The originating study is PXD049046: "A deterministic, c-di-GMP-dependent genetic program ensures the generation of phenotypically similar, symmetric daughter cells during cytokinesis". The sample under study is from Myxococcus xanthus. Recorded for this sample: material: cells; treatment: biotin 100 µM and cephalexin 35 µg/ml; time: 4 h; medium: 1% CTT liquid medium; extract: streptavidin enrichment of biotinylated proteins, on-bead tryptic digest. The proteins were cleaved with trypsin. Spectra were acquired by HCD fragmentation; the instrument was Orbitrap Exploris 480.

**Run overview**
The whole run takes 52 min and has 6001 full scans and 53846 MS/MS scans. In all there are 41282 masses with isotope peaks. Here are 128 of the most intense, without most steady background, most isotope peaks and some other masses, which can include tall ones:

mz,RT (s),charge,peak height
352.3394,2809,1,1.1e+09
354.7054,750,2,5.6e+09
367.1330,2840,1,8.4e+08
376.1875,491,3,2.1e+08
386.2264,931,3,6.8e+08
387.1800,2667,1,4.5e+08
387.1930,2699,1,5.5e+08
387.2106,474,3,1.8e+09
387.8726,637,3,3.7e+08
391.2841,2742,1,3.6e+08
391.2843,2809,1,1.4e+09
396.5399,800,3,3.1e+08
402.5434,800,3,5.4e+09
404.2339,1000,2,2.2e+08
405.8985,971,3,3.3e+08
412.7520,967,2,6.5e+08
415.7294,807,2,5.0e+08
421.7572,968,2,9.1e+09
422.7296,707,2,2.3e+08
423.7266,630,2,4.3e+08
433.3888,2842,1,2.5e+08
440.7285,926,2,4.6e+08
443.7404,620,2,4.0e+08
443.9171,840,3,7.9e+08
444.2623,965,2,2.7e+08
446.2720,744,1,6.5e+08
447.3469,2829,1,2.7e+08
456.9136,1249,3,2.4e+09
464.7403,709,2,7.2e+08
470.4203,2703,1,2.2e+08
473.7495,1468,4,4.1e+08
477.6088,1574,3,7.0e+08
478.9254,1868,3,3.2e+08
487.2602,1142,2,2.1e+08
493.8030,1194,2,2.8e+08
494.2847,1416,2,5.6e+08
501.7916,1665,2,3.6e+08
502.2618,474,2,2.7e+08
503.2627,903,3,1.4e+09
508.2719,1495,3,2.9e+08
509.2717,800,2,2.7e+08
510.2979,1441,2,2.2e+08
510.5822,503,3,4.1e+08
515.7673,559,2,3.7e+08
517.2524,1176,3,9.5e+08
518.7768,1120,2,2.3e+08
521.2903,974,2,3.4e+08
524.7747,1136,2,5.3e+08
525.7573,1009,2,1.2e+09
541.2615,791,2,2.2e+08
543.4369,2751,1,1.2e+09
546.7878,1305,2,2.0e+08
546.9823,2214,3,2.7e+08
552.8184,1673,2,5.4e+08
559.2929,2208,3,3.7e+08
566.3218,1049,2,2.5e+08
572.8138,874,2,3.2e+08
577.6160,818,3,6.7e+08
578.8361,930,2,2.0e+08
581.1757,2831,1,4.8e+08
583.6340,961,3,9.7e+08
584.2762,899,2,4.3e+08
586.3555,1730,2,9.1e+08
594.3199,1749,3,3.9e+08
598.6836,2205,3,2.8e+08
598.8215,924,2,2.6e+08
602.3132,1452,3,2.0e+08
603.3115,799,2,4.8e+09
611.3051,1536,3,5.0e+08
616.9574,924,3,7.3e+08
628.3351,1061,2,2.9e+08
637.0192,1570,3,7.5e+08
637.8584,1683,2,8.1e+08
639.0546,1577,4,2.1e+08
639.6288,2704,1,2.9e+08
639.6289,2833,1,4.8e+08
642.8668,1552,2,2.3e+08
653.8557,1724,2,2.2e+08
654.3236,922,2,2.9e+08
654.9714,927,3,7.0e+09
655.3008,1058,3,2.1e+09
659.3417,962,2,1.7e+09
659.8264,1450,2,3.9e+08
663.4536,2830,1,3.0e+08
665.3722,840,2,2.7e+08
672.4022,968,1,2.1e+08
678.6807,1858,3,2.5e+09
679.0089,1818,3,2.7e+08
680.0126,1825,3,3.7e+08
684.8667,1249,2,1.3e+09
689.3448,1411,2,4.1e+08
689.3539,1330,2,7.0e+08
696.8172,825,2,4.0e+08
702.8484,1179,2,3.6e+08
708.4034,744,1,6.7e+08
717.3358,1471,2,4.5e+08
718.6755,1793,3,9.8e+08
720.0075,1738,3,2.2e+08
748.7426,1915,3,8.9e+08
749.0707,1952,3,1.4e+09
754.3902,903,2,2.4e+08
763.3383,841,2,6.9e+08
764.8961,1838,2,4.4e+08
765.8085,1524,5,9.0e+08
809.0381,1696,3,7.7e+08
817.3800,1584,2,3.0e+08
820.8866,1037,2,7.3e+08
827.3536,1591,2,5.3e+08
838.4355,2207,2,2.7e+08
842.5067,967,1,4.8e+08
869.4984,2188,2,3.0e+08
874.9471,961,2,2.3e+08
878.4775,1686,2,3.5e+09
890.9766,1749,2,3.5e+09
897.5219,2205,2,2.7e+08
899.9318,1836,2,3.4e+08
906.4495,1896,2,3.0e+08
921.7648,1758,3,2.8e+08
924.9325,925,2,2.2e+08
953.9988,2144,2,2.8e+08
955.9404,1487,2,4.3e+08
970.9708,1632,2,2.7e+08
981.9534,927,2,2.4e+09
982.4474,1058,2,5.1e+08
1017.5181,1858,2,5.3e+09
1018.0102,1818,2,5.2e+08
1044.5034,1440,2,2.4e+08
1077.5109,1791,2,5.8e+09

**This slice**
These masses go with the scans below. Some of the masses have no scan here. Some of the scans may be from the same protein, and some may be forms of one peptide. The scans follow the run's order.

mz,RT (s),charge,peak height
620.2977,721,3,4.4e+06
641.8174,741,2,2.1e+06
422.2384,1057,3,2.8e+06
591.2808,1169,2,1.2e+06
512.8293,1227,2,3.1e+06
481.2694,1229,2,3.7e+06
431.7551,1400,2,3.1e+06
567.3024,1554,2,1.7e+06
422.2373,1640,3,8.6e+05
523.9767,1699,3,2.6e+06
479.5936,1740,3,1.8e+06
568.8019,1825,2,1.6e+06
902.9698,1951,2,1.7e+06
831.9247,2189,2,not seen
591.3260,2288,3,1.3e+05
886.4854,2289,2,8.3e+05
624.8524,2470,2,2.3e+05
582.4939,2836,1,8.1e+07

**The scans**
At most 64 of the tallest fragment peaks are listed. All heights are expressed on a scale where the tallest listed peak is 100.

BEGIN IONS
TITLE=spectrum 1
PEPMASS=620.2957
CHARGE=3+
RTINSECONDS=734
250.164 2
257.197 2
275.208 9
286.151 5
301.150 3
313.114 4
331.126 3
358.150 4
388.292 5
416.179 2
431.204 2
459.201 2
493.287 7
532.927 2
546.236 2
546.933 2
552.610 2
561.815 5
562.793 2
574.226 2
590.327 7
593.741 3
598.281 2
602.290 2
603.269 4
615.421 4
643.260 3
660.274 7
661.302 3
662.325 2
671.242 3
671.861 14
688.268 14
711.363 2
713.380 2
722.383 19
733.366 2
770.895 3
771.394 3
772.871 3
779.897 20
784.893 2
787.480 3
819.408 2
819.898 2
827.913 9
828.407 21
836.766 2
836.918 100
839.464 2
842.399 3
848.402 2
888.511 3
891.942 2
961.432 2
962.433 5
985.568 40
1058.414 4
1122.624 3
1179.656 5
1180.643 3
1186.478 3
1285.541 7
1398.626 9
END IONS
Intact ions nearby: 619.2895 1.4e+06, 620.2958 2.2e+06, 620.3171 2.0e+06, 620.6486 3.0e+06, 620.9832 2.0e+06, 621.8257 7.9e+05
Candidate: unidentified

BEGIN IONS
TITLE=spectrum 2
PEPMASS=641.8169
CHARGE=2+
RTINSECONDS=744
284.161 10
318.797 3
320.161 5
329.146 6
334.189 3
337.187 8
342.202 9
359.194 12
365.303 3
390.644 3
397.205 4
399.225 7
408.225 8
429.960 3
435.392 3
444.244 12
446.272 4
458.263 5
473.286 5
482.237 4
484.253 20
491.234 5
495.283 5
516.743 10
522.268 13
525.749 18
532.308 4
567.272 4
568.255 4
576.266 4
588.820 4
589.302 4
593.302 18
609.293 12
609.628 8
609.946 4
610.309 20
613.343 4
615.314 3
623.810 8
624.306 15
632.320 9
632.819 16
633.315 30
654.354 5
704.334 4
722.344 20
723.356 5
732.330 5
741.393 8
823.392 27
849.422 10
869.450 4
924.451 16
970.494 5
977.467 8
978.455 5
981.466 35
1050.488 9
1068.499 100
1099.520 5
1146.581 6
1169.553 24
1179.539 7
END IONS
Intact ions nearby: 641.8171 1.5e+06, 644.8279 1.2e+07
Candidate: no peptide assigned

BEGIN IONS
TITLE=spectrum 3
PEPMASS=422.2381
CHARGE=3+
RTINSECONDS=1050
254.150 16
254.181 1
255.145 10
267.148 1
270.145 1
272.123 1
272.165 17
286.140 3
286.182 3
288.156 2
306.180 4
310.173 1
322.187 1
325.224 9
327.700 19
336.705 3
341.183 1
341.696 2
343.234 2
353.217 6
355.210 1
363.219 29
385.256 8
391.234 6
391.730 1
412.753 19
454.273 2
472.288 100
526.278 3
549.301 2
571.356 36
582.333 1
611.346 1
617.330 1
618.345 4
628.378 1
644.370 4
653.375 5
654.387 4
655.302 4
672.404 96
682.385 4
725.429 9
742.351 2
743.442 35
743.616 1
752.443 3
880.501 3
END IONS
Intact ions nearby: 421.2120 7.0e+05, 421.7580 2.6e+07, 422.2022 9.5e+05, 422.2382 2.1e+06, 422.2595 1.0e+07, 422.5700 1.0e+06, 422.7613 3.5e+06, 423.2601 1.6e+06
Candidate: GLDVGAVAQVHAK 90%
From: ABC transporter ATP-binding protein (HNV28_16295, A0A7Y4IJQ9)
Interpreted peaks:
  355.210 y3
  454.273 y4
  582.333 y5
  653.375 y6
  752.443 y7
  880.501 y9
  286.140 b3
Probably co-isolated: VATVSLPR [z=2] - y3 385.256, y4 472.288, y5 571.356, y6 672.404, y7 743.442

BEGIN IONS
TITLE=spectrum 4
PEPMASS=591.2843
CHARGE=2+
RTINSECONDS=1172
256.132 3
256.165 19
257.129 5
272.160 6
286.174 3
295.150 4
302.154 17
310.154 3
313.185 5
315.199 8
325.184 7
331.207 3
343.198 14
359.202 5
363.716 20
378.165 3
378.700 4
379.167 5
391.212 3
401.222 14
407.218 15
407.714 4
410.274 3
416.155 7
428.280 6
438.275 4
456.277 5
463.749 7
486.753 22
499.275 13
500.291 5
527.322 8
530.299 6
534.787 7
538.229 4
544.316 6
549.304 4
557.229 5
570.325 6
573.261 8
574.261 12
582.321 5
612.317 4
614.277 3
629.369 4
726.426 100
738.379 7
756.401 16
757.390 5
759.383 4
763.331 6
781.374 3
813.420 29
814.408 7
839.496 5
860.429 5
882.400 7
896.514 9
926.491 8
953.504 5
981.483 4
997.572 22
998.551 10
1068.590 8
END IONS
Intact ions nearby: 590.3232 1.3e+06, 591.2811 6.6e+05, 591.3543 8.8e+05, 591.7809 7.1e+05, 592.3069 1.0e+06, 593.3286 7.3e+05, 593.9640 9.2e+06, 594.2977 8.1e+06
Candidate: not identified
Part of the spectrum fits: IATGLPVAQGVR [z=2] - b3 286.174, y3 331.207, b4 343.198, y6 629.369, y7 726.426

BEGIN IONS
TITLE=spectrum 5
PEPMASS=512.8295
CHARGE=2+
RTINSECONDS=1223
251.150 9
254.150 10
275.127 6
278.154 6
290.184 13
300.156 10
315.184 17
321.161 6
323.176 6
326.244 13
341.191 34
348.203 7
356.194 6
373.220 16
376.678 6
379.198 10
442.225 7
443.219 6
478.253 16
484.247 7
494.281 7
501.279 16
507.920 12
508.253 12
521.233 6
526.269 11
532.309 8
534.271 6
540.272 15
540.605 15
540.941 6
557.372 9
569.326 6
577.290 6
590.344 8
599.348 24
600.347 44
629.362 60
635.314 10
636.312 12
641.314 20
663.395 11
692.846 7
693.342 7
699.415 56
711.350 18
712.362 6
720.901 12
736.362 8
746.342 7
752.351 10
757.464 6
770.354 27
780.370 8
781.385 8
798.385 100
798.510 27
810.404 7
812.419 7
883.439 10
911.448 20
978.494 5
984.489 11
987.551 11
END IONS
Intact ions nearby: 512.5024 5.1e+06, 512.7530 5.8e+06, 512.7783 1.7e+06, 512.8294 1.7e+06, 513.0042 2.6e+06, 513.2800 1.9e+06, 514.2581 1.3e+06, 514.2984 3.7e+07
Candidate: LLVVVQPTR 98%
From: ABC transporter ATP-binding protein (HNV28_16295, A0A7Y4IJQ9)
Interpreted peaks:
  373.220 y3
  501.279 y4
  600.347 y5
  699.415 y6
  326.244 b3
  356.194 y3-NH3
  484.247 y4-NH3
Probably co-isolated: LLSGQFTMK [z=2] - y2 278.154, y3 379.198, y4 526.269, y6 711.350, y7 798.385

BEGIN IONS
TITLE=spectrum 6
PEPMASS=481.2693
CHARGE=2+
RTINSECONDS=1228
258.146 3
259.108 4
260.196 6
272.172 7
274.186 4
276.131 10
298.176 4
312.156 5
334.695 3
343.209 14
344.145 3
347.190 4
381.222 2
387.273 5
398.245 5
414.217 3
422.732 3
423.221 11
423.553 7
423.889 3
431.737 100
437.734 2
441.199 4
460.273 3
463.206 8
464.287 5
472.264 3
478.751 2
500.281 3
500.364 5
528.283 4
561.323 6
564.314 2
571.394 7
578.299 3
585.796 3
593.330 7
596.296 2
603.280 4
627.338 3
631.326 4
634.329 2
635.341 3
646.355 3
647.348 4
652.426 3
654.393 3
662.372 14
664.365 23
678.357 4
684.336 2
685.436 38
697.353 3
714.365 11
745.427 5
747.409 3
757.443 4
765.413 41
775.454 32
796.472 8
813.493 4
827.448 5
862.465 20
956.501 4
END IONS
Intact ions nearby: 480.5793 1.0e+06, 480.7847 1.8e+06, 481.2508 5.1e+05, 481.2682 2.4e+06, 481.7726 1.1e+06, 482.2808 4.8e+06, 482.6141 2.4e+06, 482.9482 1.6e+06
Candidate: VPTAEGFLK 99%
From: Amidohydrolase family protein (MXAN_0094, Q1DG46)
Interpreted peaks:
  260.196 y2
  464.287 y4
  593.330 y5
  664.365 y6
  765.413 y7
  862.465 y8
  431.737 y8++
  298.176 b3
  646.355 y6-H2O
  747.409 y7-H2O
  422.732 y8-H2O++
  423.221 y8-NH3++
  684.336 b7-H2O
  472.264 parent-H2O++
  603.280 internal-PTAEGF
Probably co-isolated: ATPDVEISFHPAR [z=3] - y3 343.209, y5 627.338, y6 714.365, y7 827.448

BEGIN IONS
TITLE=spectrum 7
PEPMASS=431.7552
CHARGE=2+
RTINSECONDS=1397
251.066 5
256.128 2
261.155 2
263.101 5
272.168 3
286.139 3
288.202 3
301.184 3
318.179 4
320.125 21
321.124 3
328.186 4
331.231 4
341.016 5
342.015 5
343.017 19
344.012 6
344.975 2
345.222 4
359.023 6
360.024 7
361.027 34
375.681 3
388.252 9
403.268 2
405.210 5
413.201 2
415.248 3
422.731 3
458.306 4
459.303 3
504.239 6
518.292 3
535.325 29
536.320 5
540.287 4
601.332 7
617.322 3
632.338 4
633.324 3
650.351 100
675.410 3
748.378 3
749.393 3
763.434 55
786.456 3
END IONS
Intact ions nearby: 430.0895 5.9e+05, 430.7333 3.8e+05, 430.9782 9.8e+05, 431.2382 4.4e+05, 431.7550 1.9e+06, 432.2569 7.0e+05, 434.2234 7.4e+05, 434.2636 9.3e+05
Candidate: VIDFGLAK 55%; else VIDFGIAK 20%; else VLDFGLAK 20%
From: Serine/threonine protein kinase (MXAN_6570, Q1CY31) (or a close relative)
Interpreted peaks (top candidate):
  331.231 y3
  388.252 y4
  535.325 y5
  650.351 y6
  763.434 y7
  328.186 b3
  518.292 y5-NH3
  632.338 y6-H2O
  633.324 y6-NH3
  263.101 internal-DF
  318.179 internal-FGL
  320.125 internal-DFG

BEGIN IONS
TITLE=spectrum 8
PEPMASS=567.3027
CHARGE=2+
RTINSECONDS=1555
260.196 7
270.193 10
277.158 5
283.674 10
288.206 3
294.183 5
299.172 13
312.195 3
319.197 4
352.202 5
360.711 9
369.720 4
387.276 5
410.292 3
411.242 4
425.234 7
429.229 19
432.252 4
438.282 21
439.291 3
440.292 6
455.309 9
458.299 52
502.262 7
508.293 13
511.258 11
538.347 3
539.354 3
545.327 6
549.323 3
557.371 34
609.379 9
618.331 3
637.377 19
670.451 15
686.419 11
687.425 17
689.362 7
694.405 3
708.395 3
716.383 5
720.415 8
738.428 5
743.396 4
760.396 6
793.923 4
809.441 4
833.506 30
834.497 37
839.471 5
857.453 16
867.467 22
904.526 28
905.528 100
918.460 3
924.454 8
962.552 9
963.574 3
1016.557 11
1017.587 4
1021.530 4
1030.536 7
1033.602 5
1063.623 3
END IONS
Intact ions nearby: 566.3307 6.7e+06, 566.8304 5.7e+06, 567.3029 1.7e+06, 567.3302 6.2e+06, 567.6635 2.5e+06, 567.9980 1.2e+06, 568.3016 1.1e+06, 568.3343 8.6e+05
Candidate: LYPAAWLGDK 90%
From: Amidohydrolase family protein (MXAN_0094, Q1DG46)
Interpreted peaks:
  432.252 y4
  618.331 y5
  689.362 y6
  760.396 y7
  857.453 y8
  429.229 y8++
  277.158 b2
Probably co-isolated: RLPAQATEYIVPTLK [z=3] - y2 260.196, b2 270.193, b4 438.282, y4 458.299, b6 637.377, y6 670.451, b7 738.428, b8 867.467, y8 962.552, b9 1030.536

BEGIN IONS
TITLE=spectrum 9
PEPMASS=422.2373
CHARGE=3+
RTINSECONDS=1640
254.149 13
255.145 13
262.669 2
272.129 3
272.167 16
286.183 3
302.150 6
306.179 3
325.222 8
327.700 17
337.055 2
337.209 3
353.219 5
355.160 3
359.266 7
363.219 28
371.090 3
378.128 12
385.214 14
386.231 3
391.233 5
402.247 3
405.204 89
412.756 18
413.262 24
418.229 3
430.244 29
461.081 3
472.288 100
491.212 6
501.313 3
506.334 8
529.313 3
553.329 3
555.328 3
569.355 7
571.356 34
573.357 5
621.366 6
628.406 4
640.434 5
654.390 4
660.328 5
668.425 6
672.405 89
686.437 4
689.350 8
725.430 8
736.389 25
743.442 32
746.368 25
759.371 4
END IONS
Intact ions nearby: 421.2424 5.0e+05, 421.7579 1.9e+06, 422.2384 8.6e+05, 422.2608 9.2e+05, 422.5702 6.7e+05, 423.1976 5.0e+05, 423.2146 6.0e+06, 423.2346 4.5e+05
Candidate: KGPFVDDFLVK 90%
From: Small ribosomal subunit protein uS19 (rpsS, Q1D771)
Interpreted peaks:
  359.266 y3
  506.334 y4
  621.366 y5
  736.389 y6
  418.229 y7++
  430.244 b4
  529.313 b5
  759.371 b7
Probably co-isolated: VATVSLPR [z=2] - y4 472.288, y5 571.356, y6 672.405, y7 743.442

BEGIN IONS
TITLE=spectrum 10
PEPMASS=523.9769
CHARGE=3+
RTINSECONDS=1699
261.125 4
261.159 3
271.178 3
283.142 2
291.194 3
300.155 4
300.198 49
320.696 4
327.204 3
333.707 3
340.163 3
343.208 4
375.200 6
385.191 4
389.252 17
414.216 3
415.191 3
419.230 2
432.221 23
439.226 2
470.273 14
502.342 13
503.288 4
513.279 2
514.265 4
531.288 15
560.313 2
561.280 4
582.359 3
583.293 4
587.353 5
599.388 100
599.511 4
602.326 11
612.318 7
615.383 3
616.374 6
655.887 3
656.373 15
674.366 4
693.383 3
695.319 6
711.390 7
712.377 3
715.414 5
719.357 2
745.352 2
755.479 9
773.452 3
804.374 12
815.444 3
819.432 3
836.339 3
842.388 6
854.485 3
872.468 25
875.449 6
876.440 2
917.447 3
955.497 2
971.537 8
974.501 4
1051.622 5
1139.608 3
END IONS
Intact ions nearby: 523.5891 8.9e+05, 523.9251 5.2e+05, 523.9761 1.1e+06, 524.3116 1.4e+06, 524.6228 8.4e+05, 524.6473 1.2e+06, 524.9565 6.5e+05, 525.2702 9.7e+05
Candidate: FIKPTPMGVPLTLR 99%
From: PaaI family thioesterase (HNV28_14155, A0A7Y4MRE1)
Interpreted peaks:
  502.342 y4
  599.388 y5
  300.198 y5++
  755.479 y7
  261.159 b2
  389.252 b3
  587.353 b5
  815.444 b7
  872.468 b8
  971.537 b9
  271.178 y2-NH3
  582.359 y5-NH3
  291.194 y5-H2O++
  333.707 b6-H2O++
  327.204 internal-KPT
  385.191 internal-PMGV
  583.293 internal-PTPMGV

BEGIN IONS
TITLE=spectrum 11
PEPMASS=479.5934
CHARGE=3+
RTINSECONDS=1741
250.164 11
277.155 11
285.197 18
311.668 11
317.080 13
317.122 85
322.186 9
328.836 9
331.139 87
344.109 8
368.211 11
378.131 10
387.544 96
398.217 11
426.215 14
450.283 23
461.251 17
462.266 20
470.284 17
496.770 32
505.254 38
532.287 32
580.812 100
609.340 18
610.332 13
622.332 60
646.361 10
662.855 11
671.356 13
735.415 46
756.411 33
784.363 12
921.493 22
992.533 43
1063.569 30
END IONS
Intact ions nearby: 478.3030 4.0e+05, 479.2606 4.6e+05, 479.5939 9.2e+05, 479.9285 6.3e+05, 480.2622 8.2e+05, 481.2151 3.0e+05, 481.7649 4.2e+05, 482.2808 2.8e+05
Relative to scan 8, the neutral mass is about 303.17 Da heavier. The peaks in common include scan 8's b2. Shifted by that mass, divided by the ion's charge: that scan's y4 to 735.415 (y6 here), y5 to 921.493 (y7 here), y6 to 992.533 (y8 here), y7 to 1063.569 (y9 here), y8++ to 580.812 (y10++ here).
Candidate: LYPAAWLGDKFR 99%
From: Amidohydrolase family protein (MXAN_0094, Q1DG46)
Interpreted peaks:
  322.186 y2
  450.283 y3
  622.332 y5
  311.668 y5++
  735.415 y6
  368.211 y6++
  921.493 y7
  461.251 y7++
  992.533 y8
  496.770 y8++
  1063.569 y9
  532.287 y9++
  580.812 y10++
  387.544 y10+++
  277.155 b2
  426.215 internal-PAAW

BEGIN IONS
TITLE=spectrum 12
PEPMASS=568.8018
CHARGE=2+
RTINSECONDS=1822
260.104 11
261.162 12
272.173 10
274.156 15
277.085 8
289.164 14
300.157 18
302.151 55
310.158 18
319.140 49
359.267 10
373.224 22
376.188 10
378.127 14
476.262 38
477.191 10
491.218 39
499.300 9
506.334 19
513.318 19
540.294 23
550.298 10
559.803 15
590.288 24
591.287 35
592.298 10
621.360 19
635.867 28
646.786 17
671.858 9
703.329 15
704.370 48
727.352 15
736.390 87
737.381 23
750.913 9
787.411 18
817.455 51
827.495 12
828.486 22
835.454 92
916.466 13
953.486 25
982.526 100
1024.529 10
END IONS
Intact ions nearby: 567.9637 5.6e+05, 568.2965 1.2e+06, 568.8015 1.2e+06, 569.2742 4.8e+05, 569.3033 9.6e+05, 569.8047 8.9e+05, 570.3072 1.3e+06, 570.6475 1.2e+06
Relative to scan 9, this peptide measures about 128.10 Da lighter. Shared peaks include that scan's y3, y4, y5 and y6. Moved by the same mass: that scan's b4 to 302.151 (b3 here).
Candidate: GPFVDDFLVK 99%
From: Small ribosomal subunit protein uS19 (rpsS, Q1D771)
Interpreted peaks:
  359.267 y3
  506.334 y4
  621.360 y5
  736.390 y6
  835.454 y7
  982.526 y8
  540.294 y9++
  302.151 b3
  817.455 y7-H2O
  274.156 a3
  559.803 parent-H2O++
  261.162 internal-FL
  376.188 internal-DFL
  378.127 internal-DDF
  491.218 internal-DDFL

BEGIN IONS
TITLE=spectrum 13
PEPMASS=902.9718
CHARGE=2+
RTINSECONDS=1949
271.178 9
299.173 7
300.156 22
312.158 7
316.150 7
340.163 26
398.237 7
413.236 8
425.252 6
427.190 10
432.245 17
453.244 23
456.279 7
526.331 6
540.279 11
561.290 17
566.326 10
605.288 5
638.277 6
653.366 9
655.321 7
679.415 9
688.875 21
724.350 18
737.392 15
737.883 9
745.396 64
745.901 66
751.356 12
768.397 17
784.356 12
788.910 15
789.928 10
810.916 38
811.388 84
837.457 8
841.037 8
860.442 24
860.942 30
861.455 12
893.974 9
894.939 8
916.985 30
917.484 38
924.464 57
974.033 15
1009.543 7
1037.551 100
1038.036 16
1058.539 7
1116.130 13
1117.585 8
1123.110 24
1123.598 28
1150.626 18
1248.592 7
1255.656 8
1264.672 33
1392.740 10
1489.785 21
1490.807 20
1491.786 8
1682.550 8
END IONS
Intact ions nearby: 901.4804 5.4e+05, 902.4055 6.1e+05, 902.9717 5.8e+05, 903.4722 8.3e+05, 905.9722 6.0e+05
Candidate: DISPQNILISYEGEVK 99%
From: Serine/threonine protein kinase (MXAN_6570, Q1CY31)
Interpreted peaks:
  432.245 y4
  561.290 y5
  724.350 y6
  811.388 y7
  924.464 y8
  1037.551 y9
  1150.626 y10
  1264.672 y11
  1392.740 y12
  1489.785 y13
  745.396 y13++
  788.910 y14++
  316.150 b3
  768.397 b7
  638.277 b6-NH3
  751.356 b7-NH3
  893.974 parent-H2O++
  340.163 internal-PQN
  427.190 internal-SPQN
  453.244 internal-PQNI
  566.326 internal-PQNIL
  679.415 internal-PQNILI
  745.901 y13++ M+1

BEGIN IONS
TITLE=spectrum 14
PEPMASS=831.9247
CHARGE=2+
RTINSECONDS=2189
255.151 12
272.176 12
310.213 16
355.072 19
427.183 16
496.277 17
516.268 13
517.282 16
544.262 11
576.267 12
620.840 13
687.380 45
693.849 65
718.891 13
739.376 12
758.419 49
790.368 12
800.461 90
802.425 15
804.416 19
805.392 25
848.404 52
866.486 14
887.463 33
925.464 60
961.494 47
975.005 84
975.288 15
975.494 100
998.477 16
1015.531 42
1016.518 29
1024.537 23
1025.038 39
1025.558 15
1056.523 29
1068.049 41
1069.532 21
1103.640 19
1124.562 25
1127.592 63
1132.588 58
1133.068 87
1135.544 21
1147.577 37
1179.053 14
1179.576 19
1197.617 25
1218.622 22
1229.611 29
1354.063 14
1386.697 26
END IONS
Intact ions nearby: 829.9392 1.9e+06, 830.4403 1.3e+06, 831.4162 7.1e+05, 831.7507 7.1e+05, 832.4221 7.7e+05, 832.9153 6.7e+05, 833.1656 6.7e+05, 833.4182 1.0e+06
Candidate: LYPAAWLGDK(bio)FR 40%
From: Amidohydrolase family protein (MXAN_0094, Q1DG46), if the peptide is right
Interpreted peaks:
  848.404 y5
  961.494 y6
  1147.577 y7
  1218.622 y8
  1386.697 y10
  693.849 y10++

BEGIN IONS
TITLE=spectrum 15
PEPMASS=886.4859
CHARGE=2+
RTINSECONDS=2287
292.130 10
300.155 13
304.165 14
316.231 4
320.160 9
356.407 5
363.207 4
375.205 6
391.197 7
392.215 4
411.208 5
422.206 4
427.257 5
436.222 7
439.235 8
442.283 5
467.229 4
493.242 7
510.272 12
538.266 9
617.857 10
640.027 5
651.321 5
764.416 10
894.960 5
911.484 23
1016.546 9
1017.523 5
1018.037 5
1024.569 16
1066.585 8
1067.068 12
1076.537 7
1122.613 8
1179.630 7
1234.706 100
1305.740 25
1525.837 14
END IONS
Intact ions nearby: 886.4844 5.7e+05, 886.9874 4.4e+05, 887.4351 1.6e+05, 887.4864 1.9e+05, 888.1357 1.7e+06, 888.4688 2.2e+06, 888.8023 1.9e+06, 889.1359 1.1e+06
Candidate: FVGYAPILFTSALTGSK 99%
From: GTPase Der (der, Q1D5X5)
Interpreted peaks:
  392.215 y4
  764.416 y8
  911.484 y9
  1024.569 y10
  1234.706 y12
  617.857 y12++
  1305.740 y13
  1525.837 y15
  304.165 b3
  467.229 b4
  538.266 b5
  439.235 a4
  510.272 a5
  292.130 internal-GYA
  320.160 internal-VGY
  391.197 internal-VGYA

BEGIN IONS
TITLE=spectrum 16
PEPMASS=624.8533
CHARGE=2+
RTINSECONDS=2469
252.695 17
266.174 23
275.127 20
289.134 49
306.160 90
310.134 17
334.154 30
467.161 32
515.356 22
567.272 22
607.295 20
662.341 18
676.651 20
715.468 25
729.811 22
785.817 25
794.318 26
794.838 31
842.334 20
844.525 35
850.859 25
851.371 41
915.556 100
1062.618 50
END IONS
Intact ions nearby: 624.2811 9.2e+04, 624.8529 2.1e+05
Candidate: WFAESLAALLK 99%
From: Amidohydrolase family protein (MXAN_0094, Q1DG46)
Interpreted peaks:
  515.356 y5
  715.468 y7
  844.525 y8
  915.556 y9
  1062.618 y10
  334.154 b2
  306.160 a2

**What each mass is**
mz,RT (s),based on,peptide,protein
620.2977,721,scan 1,unknown,-
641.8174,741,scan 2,unknown,-
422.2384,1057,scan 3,GLDVGAVAQVHAK,ABC transporter ATP-binding protein (A0A7Y4IJQ9)
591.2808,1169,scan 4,unknown,-
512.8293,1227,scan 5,LLVVVQPTR,ABC transporter ATP-binding protein (A0A7Y4IJQ9)
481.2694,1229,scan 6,VPTAEGFLK,Amidohydrolase family protein (Q1DG46)
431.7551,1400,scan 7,VIDFGLAK (I or L uncertain),Serine/threonine protein kinase (Q1CY31) (or a close relative)
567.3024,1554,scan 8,LYPAAWLGDK,Amidohydrolase family protein (Q1DG46)
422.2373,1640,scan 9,KGPFVDDFLVK,rpsS
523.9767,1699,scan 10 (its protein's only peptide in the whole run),FIKPTPMGVPLTLR,PaaI family thioesterase (A0A7Y4MRE1) (rests on one peptide)
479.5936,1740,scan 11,LYPAAWLGDKFR,Amidohydrolase family protein (Q1DG46)
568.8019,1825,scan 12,GPFVDDFLVK,rpsS
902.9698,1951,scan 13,DISPQNILISYEGEVK,Serine/threonine protein kinase (Q1CY31)
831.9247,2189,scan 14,LYPAAWLGDK(bio)FR (only a guess),"Amidohydrolase family protein (Q1DG46), if the peptide is right"
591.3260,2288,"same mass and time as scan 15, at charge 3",FVGYAPILFTSALTGSK,der
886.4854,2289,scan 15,FVGYAPILFTSALTGSK,der
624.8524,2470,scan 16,WFAESLAALLK,Amidohydrolase family protein (Q1DG46)
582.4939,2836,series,"probably a PEG-type polymer or detergent, one of a series 44.026 Da apart in neutral mass",-

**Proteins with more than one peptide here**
- Scans 3 and 5: 2 peptides of ABC transporter ATP-binding protein (HNV28_16295, A0A7Y4IJQ9). These scans cover residues 423-444 of its 507 residues.
- Scans 6, 8, 11 and 16: 4 peptides of Amidohydrolase family protein (MXAN_0094, Q1DG46). These scans cover residues 49-57, 141-152 and 252-262 of its 358 residues. Scan 14 may belong here too.
- Scans 7 and 13: 2 peptides of Serine/threonine protein kinase (MXAN_6570, Q1CY31). These scans cover residues 177-200 of its 1243 residues. 1 of the peptides could also come from a close relative.
- Scans 9 and 12: 2 peptides of Small ribosomal subunit protein uS19 (rpsS, Q1D771). These scans cover residues 7-17 of its 95 residues.